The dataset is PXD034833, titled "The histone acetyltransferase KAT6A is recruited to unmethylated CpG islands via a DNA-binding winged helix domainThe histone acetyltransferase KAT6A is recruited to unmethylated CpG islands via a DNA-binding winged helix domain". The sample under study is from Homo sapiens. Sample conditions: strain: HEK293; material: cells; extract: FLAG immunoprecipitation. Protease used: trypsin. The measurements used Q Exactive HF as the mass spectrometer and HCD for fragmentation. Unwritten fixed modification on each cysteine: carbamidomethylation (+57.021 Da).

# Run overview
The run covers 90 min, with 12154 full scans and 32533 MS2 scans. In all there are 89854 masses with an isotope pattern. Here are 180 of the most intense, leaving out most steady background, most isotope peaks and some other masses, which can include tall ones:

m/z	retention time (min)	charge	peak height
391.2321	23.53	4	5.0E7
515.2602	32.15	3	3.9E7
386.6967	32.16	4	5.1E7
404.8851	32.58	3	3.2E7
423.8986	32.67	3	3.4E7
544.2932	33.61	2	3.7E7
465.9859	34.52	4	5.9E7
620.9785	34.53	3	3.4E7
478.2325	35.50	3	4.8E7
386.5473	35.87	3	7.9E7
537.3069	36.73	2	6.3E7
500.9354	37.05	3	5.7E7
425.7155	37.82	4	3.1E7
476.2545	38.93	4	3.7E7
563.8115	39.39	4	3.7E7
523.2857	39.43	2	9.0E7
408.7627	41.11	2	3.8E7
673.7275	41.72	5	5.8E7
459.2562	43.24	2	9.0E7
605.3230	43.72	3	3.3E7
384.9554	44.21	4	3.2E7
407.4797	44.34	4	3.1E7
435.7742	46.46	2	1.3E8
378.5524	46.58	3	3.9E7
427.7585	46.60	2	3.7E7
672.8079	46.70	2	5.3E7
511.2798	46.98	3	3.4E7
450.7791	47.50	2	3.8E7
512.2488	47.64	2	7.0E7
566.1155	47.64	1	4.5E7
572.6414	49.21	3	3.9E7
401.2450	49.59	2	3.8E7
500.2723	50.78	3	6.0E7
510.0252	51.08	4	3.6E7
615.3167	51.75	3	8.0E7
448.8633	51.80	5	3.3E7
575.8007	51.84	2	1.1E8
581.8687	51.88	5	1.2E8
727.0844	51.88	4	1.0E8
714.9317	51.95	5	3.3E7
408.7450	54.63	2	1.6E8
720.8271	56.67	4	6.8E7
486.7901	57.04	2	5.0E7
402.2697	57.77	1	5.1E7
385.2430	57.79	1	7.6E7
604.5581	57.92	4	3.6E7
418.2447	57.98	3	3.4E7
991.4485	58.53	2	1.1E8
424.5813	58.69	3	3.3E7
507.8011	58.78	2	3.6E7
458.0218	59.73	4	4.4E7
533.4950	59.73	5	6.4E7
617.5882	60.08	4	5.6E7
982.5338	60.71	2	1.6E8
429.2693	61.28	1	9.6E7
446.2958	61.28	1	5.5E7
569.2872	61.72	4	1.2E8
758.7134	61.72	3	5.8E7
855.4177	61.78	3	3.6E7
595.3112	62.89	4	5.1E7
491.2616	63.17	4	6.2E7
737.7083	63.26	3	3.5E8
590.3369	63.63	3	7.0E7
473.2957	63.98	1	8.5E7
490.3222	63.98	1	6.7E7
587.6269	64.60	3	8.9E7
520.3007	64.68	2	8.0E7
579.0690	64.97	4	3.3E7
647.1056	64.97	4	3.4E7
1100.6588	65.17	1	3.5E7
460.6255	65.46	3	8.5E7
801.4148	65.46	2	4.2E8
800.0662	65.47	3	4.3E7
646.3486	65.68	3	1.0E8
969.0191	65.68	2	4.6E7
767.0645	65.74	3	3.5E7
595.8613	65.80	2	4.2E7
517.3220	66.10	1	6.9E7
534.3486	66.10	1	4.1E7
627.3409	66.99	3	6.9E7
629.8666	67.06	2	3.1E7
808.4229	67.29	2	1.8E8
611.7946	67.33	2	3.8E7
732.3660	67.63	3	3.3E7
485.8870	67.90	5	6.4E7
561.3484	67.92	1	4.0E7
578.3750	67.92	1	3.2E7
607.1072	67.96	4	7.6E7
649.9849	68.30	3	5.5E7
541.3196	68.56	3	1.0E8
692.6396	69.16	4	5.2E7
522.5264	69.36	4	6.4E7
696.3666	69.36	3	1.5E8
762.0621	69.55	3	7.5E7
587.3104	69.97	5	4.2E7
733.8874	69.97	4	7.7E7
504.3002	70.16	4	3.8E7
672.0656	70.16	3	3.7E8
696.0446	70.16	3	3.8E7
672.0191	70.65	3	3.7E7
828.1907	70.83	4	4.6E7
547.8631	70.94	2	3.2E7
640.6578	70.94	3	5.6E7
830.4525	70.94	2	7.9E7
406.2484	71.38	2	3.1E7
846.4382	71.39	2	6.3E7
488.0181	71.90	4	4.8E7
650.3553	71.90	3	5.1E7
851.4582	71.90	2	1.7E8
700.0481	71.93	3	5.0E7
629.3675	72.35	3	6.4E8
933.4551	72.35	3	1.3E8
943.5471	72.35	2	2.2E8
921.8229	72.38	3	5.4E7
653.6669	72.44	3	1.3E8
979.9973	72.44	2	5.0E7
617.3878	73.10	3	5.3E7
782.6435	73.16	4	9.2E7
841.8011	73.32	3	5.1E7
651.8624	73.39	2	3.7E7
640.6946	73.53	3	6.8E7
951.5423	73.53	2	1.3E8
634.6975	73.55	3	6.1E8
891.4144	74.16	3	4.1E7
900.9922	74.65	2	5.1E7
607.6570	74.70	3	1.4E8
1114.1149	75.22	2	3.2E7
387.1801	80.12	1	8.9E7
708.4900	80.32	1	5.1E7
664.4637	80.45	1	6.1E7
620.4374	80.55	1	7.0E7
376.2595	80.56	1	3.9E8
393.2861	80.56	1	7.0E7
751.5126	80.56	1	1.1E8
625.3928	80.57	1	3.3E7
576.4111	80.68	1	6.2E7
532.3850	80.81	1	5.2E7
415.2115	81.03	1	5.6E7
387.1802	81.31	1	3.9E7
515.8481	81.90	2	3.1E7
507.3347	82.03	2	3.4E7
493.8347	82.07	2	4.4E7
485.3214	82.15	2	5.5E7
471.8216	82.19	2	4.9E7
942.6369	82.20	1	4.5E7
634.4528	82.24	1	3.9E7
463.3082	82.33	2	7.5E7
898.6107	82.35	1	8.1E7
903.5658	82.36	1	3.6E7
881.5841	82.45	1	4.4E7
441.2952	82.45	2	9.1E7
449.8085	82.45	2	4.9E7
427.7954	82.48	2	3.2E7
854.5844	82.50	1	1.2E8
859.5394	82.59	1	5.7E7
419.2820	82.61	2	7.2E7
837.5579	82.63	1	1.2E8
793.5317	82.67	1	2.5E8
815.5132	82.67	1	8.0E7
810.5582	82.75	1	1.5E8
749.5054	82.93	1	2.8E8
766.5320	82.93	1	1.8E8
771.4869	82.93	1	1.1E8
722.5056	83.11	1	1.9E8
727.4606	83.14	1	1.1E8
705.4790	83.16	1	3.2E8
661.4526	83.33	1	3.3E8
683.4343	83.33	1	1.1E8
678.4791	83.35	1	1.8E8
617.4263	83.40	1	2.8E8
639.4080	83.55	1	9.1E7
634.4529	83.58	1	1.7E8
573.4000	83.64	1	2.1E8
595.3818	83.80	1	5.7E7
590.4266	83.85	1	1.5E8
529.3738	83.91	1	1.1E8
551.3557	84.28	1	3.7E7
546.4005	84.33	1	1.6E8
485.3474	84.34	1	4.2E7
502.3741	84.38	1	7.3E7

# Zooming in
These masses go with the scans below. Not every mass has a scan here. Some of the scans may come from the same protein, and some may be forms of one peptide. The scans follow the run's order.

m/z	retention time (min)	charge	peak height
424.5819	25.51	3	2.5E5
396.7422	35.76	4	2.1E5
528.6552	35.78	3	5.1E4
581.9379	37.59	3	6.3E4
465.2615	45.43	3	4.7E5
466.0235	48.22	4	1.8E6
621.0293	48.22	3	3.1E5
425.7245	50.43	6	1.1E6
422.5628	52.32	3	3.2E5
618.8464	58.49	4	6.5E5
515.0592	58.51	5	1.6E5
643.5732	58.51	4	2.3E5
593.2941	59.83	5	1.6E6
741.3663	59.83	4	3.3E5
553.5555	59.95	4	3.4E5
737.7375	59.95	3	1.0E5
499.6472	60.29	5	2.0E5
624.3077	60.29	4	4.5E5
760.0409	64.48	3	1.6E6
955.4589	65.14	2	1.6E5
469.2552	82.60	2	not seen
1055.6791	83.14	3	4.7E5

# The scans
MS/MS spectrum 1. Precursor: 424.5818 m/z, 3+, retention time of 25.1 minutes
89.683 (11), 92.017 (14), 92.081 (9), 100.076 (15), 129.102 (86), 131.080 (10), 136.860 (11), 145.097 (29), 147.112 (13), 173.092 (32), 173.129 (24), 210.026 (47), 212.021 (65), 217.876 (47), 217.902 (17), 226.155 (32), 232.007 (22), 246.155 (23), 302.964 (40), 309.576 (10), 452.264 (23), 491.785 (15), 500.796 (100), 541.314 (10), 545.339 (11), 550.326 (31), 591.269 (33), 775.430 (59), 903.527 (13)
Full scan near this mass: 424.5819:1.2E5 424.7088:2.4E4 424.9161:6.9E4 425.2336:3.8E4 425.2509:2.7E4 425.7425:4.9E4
Fragment matches: y1 at 147.112; y4 at 545.339; y6 at 775.430; y7 at 903.527; y7++ at 452.264; y8++ at 500.796; y9++ at 550.326; b2 at 173.092; y1-H2O at 129.102; y8-H2O++ at 491.785; a2 at 145.097
Possible identities: {"ATVPKTEIREK": "99%"}
From: Small ribosomal subunit protein eS24 (RPS24, P62847)

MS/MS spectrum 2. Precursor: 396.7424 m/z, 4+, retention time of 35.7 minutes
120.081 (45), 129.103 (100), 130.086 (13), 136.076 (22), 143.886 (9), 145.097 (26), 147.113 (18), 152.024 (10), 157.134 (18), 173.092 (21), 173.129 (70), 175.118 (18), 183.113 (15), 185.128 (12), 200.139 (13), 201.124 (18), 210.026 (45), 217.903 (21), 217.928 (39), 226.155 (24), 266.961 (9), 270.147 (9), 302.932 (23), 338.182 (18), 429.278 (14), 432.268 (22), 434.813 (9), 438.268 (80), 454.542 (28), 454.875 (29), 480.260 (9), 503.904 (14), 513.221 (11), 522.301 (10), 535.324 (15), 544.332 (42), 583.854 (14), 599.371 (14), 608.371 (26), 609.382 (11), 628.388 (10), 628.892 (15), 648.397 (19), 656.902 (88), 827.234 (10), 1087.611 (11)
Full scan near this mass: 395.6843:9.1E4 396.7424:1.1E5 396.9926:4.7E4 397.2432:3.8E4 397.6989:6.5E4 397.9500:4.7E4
Relative to scan 1, the neutral mass is about 312.22 Da heavier. Recurring here: that scan's b2 and y1. Moved by the same mass, divided by the ion's charge: that scan's y7++ to 608.371 (y10++ here), y8++ to 656.902 (y11++ here).
Fragment matches: y1 at 147.113; y7++ at 429.278; y9++ at 544.332; y10++ at 608.371; y11++ at 656.902; y11+++ at 438.268; b2 at 173.092; y1-H2O at 129.103; y1-NH3 at 130.086; y2-H2O at 200.139; y2-NH3 at 201.124; y9-H2O++ at 535.324; y10-H2O++ at 599.371; y11-NH3++ at 648.397; a2 at 145.097
Possible identities: {"ATVPKTEIREKLAK": "90%"}
From: Small ribosomal subunit protein eS24 (RPS24, P62847)

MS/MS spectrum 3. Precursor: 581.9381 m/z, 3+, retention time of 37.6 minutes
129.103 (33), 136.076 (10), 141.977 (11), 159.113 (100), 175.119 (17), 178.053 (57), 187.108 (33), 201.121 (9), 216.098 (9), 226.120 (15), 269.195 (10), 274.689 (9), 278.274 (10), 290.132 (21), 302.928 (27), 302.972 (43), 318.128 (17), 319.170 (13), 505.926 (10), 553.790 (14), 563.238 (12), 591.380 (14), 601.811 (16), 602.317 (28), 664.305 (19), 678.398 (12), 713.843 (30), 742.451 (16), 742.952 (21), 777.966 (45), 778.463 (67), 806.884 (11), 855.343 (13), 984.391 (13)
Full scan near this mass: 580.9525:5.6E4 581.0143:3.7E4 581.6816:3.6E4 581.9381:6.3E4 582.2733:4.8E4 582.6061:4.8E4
Fragment matches: y1 at 175.119; y3 at 319.170; y5 at 563.238; y7 at 855.343; y8 at 984.391; y11++ at 664.305; y12++ at 713.843; y13++ at 806.884; b2 at 318.128; a2 at 290.132; imm(Y) at 136.076
Possible identities: {"MWVSKKEYEEDGSR": "99%"}
From: Beta-centractin (ACTR1B, P42025)

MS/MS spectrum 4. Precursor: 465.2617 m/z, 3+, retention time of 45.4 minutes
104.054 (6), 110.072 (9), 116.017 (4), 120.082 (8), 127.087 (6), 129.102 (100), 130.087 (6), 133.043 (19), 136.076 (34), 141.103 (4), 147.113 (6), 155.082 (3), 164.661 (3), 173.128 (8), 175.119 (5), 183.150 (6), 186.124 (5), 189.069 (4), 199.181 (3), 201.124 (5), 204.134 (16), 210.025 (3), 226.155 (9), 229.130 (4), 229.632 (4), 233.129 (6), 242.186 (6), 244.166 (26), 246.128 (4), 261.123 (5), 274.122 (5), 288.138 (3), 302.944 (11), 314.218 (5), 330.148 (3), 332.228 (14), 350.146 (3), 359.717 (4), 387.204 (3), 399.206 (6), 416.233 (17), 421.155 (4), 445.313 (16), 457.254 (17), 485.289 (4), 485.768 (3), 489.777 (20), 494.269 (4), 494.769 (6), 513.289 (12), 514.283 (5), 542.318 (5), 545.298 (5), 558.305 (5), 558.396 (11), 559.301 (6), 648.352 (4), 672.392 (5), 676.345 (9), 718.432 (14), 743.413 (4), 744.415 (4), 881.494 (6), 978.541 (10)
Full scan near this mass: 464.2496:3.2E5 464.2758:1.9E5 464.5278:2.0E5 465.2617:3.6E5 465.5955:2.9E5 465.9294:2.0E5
Fragment matches: y1 at 147.113; y2 at 204.134; y3 at 332.228; y4 at 445.313; y5 at 558.396; y6 at 718.432; y6++ at 359.717; y7 at 881.494; y8 at 978.541; y8++ at 489.777; b4 at 416.233; b5 at 513.289; b6 at 676.345; y1-H2O at 129.102; y1-NH3 at 130.087; y2-H2O at 186.124; y3-H2O at 314.218; y10-NH3++ at 559.301; b4-NH3 at 399.206; a5 at 485.289; a6 at 648.352; internal-MGV at 288.138; internal-CII at 387.204; internal-PYC at 421.155; imm(M) at 104.054; imm(C(cam)) at 133.043; imm(Y) at 136.076
Possible identities: {"KMGVPYCIIKGK": "99%"}
From: Large ribosomal subunit protein eL8 (RPL7A, P62424)

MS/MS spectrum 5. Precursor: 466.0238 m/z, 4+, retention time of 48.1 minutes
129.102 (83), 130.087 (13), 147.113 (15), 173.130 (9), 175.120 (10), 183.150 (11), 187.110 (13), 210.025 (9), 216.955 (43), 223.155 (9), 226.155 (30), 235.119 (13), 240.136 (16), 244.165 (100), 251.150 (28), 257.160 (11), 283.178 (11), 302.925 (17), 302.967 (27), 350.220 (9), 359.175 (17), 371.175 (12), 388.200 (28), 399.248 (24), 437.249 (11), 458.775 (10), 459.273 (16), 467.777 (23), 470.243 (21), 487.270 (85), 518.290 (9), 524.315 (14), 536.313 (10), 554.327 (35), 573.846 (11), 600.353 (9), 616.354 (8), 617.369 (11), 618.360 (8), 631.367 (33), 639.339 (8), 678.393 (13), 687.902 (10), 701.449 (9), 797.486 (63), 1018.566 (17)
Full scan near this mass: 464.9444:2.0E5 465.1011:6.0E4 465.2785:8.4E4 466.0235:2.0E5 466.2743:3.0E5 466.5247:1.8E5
Fragment matches: y1 at 147.113; y2 at 244.165; y8 at 797.486; y8++ at 399.248; y9++ at 467.777; y10++ at 524.315; y11++ at 573.846; y12++ at 631.367; y13++ at 687.902; b2 at 257.160; b3 at 388.200; b4 at 487.270; b5 at 600.353; y1-H2O at 129.102; y1-NH3 at 130.087; y2-H2O at 226.155; y9-H2O++ at 458.775; b2-NH3 at 240.136; b3-NH3 at 371.175; b4-NH3 at 470.243; a4 at 459.273; internal-LH-CO at 223.155; internal-HP at 235.119; internal-LH at 251.150; internal-PGK at 283.178; internal-VLH at 350.220; internal-QMV at 359.175; internal-PGKATV at 554.327
Possible identities: {"KQMVIDVLHPGKATVPK": "99%"}
From: Small ribosomal subunit protein eS24 (RPS24, P62847)

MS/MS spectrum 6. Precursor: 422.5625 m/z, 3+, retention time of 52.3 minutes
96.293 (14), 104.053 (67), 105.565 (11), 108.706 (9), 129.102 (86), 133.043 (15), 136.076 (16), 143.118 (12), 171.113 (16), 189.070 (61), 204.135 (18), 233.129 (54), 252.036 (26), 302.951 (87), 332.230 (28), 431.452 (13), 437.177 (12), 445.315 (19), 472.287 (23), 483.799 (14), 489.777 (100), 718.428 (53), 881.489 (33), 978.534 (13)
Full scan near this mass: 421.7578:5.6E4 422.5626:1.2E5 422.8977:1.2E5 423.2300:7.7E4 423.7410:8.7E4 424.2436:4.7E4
Compared with scan 4, the neutral mass is about 128.10 Da lighter. Recurring here: scan 4's y2, y3, y4, y6, y7 and y8++.
Fragment matches: y2 at 204.135; y3 at 332.230; y4 at 445.315; y6 at 718.428; y7 at 881.489; y8++ at 489.777; b2 at 189.070; y1-H2O at 129.102; imm(M) at 104.053; imm(C(cam)) at 133.043; imm(Y) at 136.076
Possible identities: {"MGVPYCIIKGK": "99%"}
From: Large ribosomal subunit protein eL8 (RPL7A, P62424)

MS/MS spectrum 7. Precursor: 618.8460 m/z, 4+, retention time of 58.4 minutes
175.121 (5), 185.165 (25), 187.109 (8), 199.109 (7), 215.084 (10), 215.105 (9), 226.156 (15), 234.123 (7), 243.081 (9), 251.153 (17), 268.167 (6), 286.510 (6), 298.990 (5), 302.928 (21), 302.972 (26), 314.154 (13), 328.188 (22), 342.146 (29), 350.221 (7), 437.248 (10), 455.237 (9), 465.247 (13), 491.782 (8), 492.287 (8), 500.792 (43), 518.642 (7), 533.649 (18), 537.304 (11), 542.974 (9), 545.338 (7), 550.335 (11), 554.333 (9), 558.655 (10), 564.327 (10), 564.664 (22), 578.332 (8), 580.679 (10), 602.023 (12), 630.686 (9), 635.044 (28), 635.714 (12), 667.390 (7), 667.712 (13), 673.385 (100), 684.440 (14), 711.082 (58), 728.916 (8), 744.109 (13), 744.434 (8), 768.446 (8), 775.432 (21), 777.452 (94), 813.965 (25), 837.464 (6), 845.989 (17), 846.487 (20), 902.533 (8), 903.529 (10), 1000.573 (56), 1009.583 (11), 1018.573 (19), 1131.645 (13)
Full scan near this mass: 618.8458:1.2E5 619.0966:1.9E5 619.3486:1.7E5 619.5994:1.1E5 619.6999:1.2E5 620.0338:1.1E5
Relative to scan 1, this peptide measures about 1200.63 Da heavier. Recurring here: scan 1's y4, y6, y7, y8++ and y9++.
Fragment matches: y4 at 545.338; y6 at 775.432; y7 at 903.529; y8 at 1000.573; y8++ at 500.792; y9++ at 550.335; y13++ at 728.916; y14++ at 777.452; y14+++ at 518.642; y15++ at 845.989; y15+++ at 564.327; y16++ at 902.533; y16+++ at 602.023; y17+++ at 635.044; y18++ at 1009.583; y18+++ at 673.385; y19+++ at 711.082; y20+++ at 744.109; b2 at 243.081; b3 at 342.146; b4 at 455.237; y8-H2O++ at 491.782; y8-NH3++ at 492.287; y14-H2O++ at 768.446; y15-NH3++ at 837.464; a2 at 215.084; a3 at 314.154; internal-DV-CO at 187.109; internal-DV at 215.105; internal-PK at 226.156; internal-LH at 251.153; internal-VID at 328.188; internal-VLH at 350.221; internal-DVLH at 465.247; internal-PGKATV at 554.333; y15++ iso1 at 846.487
Possible identities: {"[-17.0265]-QMVIDVLHPGKATVPKTEIREK": "99%"}
From: Small ribosomal subunit protein eS24 (RPS24, P62847)

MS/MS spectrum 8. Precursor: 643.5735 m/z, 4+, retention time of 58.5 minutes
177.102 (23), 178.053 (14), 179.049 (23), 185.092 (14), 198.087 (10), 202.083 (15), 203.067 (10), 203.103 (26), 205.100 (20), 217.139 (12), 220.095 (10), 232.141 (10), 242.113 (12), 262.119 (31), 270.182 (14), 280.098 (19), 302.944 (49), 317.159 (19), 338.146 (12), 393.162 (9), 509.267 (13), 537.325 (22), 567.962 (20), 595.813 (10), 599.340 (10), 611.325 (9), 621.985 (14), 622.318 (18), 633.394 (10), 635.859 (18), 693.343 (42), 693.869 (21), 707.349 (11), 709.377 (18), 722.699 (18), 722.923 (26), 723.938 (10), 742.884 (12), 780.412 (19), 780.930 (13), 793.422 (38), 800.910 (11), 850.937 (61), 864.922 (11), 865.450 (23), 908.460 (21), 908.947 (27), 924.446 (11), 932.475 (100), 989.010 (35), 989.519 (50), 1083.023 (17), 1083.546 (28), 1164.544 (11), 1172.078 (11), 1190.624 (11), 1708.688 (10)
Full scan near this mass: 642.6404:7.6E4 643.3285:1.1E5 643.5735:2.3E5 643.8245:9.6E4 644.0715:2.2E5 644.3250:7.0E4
Fragment matches: y4 at 537.325; y6 at 780.412; y10++ at 635.859; y13++ at 793.422; y14++ at 850.937; y15++ at 932.475; y15+++ at 621.985; y16++ at 989.010; y18++ at 1083.023; b2 at 203.103; b2-H2O at 185.092; b3-H2O at 242.113; internal-GFG at 262.119; internal-GFGM at 393.162; y15+++ iso1 at 622.318; y16++ iso1 at 989.519
Possible identities: {"TTGFGMIYDSLDYAKKNEPKHR": "90%"}
From: Small ribosomal subunit protein eS24 (RPS24, P62847)

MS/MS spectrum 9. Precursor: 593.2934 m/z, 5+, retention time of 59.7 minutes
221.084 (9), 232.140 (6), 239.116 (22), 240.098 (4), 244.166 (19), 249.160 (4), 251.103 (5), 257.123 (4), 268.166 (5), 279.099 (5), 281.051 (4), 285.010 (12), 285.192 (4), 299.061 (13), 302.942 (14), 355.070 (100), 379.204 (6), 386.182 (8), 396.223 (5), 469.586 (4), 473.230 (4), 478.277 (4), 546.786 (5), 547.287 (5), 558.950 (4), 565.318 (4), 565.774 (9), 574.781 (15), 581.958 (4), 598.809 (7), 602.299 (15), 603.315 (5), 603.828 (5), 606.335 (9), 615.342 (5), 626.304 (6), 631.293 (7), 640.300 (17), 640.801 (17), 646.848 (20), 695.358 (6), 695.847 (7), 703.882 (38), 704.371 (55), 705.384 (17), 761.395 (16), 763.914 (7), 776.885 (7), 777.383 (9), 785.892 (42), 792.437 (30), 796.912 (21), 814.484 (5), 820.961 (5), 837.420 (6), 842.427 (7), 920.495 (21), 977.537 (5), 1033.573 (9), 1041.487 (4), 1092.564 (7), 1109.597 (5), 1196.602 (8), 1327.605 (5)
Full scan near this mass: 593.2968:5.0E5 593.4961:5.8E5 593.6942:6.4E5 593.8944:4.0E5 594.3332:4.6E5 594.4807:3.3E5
Fragment matches: y2 at 244.166; y5 at 615.342; y7 at 814.484; y8 at 977.537; y9 at 1092.564; y9++ at 546.786; y11++ at 646.848; y12++ at 704.371; y13++ at 785.892; y14++ at 842.427; b2 at 239.116; b3 at 386.182; b12++ at 574.781; b13++ at 640.300; y12-H2O++ at 695.358; y12-NH3++ at 695.847; y13-H2O++ at 776.885; y13-NH3++ at 777.383; b12-H2O++ at 565.774; b13-H2O++ at 631.293; y9++ iso1 at 547.287; b13++ iso1 at 640.801
Possible identities: {"THFGGGKTTGFGMIYDSLDYAKKNEPK": "90%"}
From: Small ribosomal subunit protein eS24 (RPS24, P62847)

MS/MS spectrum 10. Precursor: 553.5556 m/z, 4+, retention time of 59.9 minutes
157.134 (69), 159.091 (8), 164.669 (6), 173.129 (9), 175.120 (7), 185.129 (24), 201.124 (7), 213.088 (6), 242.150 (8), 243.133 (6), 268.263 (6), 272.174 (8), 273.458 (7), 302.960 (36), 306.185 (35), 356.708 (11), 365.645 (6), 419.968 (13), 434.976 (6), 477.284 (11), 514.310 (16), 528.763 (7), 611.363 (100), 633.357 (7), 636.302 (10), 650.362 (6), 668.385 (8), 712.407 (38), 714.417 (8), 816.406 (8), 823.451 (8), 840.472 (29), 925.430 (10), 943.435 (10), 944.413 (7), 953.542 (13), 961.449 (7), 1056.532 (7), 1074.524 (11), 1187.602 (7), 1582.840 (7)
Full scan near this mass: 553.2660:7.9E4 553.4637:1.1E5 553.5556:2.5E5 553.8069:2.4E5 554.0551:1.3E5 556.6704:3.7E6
Fragment matches: y1 at 175.120; y2 at 272.174; y5 at 514.310; y6 at 611.363; y6++ at 306.185; y7 at 712.407; y7++ at 356.708; y8 at 840.472; y9 at 953.542; y9++ at 477.284; y18+++ at 633.357; b2 at 185.129; b8 at 816.406; y8-NH3 at 823.451; b15-H2O at 1582.840; a2 at 157.134; internal-SL-CO at 173.129; internal-SL at 201.124; internal-LQ at 242.150; internal-LE at 243.133
Possible identities: {"ALETSKADLESLLQTPGGKPR": "99%"}
From: Condensin-2 complex subunit G2 (NCAPG2, Q86XI2)

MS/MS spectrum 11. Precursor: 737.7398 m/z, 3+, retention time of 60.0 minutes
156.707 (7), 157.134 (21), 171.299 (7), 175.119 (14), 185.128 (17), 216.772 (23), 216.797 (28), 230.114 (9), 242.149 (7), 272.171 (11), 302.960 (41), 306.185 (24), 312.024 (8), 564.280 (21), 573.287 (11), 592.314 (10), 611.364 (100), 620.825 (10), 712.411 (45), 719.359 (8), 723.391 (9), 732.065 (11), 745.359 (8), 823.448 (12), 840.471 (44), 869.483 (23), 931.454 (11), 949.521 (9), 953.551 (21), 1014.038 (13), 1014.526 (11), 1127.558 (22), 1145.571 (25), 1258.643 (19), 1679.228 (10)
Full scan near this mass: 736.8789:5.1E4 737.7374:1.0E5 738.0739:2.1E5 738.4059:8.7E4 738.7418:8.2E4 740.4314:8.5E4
Same neutral mass as scan 10, at another charge and at about the same time. Shared peaks include that scan's b2, y1, y2, y6, y6++, y7, y8 and y9.
Fragment matches: y1 at 175.119; y2 at 272.171; y6 at 611.364; y6++ at 306.185; y7 at 712.411; y8 at 840.471; y9 at 953.551; y18++ at 949.521; y19++ at 1014.038; b2 at 185.128; b11 at 1145.571; b11++ at 573.287; b12 at 1258.643; y8-NH3 at 823.448; b11-H2O at 1127.558; b11-H2O++ at 564.280; b12-H2O++ at 620.825; a2 at 157.134; precursor-NH3+++ at 732.065; internal-QT at 230.114; internal-LQ at 242.149
Possible identities: {"ALETSKADLESLLQTPGGKPR": "90%"}
From: Condensin-2 complex subunit G2 (NCAPG2, Q86XI2)

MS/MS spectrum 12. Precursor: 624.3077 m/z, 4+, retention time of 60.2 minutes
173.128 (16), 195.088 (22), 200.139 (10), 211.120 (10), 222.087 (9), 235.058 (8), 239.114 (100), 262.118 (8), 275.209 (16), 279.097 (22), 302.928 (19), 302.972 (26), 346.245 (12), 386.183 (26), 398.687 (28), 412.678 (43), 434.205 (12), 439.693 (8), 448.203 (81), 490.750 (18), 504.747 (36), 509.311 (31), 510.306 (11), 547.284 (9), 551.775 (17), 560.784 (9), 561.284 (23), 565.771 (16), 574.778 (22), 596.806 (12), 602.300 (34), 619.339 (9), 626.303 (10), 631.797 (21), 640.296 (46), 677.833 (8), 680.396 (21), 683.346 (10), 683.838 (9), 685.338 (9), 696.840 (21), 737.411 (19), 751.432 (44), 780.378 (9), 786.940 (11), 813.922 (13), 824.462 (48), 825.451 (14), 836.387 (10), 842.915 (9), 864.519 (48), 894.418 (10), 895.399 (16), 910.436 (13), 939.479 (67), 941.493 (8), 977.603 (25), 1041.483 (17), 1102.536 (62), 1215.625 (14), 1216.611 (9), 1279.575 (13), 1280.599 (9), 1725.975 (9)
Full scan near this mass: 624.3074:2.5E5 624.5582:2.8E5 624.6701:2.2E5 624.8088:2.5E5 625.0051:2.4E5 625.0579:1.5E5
Compared with scan 9, the neutral mass is about 468.23 Da lighter. The peaks in common include scan 9's b2, b3, b12++ and b13++. Shifted by that mass, divided by the ion's charge: that scan's y8 to 509.311 (y4 here), y13++ to 551.775 (y9++ here).
Fragment matches: y2 at 275.209; y3 at 346.245; y4 at 509.311; y6 at 737.411; y7 at 824.462; y8 at 939.479; y9 at 1102.536; y9++ at 551.775; y10 at 1215.625; b2 at 239.114; b3 at 386.183; b7 at 685.338; b12++ at 574.778; b13 at 1279.575; b13++ at 640.296; b14++ at 696.840; b12-H2O++ at 565.771; a2 at 211.120; internal-AK at 200.139; internal-FGG at 262.118; internal-YD at 279.097
Possible identities: {"THFGGGKTTGFGMIYDSLDYAKK": "99%"}
From: Small ribosomal subunit protein eS24 (RPS24, P62847)

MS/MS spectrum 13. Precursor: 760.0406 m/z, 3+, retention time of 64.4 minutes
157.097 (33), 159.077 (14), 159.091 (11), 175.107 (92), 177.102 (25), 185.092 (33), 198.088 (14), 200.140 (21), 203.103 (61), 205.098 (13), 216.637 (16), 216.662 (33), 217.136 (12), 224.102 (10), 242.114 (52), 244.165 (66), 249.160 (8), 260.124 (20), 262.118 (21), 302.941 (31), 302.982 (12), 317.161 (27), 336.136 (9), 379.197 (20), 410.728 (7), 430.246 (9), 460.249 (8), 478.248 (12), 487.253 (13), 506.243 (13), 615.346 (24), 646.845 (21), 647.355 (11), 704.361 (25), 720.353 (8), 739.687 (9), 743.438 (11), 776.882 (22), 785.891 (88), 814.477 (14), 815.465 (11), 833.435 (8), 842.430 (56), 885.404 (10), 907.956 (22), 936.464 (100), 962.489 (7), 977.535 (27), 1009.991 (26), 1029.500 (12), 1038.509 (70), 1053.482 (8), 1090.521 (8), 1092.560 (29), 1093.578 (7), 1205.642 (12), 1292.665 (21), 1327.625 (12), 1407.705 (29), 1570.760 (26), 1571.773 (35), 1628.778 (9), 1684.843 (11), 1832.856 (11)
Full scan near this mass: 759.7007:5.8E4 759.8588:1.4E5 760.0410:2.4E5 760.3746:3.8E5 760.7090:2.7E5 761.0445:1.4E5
Against scan 8, this peptide measures about 293.16 Da lighter. Recurring here: that scan's b2. Shifted by that mass, divided by the ion's charge: scan 8's y4 to 244.165 (y2 here), y6 to 487.253 (y4 here), y13++ to 646.845 (y11++ here), y14++ to 704.361 (y12++ here), y15++ to 785.891 (y13++ here).
Fragment matches: y2 at 244.165; y4 at 487.253; y5 at 615.346; y6 at 743.438; y7 at 814.477; y8 at 977.535; y9 at 1092.560; y10 at 1205.642; y11 at 1292.665; y11++ at 646.845; y12 at 1407.705; y12++ at 704.361; y13 at 1570.760; y13++ at 785.891; y14++ at 842.430; y15++ at 907.956; y16++ at 936.464; y17++ at 1009.991; y18++ at 1038.509; b2 at 203.103; b3 at 260.124; y13-H2O++ at 776.882; y14-H2O++ at 833.435; y18-H2O++ at 1029.500; b2-H2O at 185.092; b3-H2O at 242.114; a2 at 175.107; internal-TG at 159.077; internal-GF-CO at 177.102; internal-AK at 200.140; internal-GF at 205.098; internal-GFG at 262.118; internal-FGM at 336.136; y13 iso1 at 1571.773
Possible identities: {"TTGFGMIYDSLDYAKKNEPK": "99%"}
From: Small ribosomal subunit protein eS24 (RPS24, P62847)

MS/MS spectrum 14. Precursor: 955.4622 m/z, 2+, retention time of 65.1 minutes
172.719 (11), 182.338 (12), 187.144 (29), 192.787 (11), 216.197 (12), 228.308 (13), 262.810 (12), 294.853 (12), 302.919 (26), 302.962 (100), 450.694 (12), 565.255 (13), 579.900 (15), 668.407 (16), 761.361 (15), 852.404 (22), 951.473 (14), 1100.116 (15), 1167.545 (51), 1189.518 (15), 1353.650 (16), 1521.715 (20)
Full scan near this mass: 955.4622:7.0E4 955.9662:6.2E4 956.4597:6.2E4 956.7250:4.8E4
Fragment matches: y5 at 565.255; y8 at 852.404; y9 at 951.473; y11 at 1167.545; y14 at 1521.715; y14++ at 761.361; a2 at 187.144
Possible identities: {"TISSPAWSEVSSLSDSTR": "90%"}
From: Ankyrin repeat domain-containing protein 11 (ANKRD11, Q6UB99)

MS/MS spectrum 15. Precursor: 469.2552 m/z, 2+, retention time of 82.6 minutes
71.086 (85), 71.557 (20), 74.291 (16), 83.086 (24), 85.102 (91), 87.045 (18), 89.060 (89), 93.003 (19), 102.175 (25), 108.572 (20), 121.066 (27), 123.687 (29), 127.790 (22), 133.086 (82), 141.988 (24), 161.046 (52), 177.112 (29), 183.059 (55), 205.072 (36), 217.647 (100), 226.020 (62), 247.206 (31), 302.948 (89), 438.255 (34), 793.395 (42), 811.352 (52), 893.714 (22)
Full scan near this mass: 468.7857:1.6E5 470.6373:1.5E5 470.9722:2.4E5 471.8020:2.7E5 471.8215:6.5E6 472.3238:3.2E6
Fragment matches: no assignments
Possible identities: not identified

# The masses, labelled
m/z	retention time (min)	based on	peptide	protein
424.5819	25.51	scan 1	ATVPKTEIREK	RPS24
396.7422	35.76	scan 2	ATVPKTEIREKLAK	RPS24
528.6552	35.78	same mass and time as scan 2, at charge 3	ATVPKTEIREKLAK	RPS24
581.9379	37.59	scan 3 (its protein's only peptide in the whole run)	MWVSKKEYEEDGSR	ACTR1B (rests on one peptide)
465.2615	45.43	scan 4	KMGVPYCIIKGK	RPL7A
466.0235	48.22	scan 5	KQMVIDVLHPGKATVPK	RPS24
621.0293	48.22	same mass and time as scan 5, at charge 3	KQMVIDVLHPGKATVPK	RPS24
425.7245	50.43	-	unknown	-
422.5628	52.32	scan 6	MGVPYCIIKGK	RPL7A
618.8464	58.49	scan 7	[-17.0265]-QMVIDVLHPGKATVPKTEIREK	RPS24
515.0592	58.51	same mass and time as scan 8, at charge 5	TTGFGMIYDSLDYAKKNEPKHR	RPS24
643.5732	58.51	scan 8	TTGFGMIYDSLDYAKKNEPKHR	RPS24
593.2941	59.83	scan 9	THFGGGKTTGFGMIYDSLDYAKKNEPK	RPS24
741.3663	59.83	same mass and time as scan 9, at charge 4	THFGGGKTTGFGMIYDSLDYAKKNEPK	RPS24
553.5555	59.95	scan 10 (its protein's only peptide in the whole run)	ALETSKADLESLLQTPGGKPR	NCAPG2 (rests on one peptide)
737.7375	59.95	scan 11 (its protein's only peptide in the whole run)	ALETSKADLESLLQTPGGKPR	NCAPG2 (rests on one peptide)
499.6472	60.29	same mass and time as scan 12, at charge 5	THFGGGKTTGFGMIYDSLDYAKK	RPS24
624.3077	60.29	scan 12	THFGGGKTTGFGMIYDSLDYAKK	RPS24
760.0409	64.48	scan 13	TTGFGMIYDSLDYAKKNEPK	RPS24
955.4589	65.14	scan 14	TISSPAWSEVSSLSDSTR	ANKRD11
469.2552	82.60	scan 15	unknown	-
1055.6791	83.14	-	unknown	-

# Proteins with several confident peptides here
- Scans 1, 2, 5, 7, 8, 9, 12 and 13: 8 peptides of Small ribosomal subunit protein eS24 (RPS24, P62847). These scans cover residues 21-46 and 62-90 of its 133 residues.
- Scans 4 and 6: 2 peptides of Large ribosomal subunit protein eL8 (RPL7A, P62424). These scans cover residues 176-187 of its 266 residues.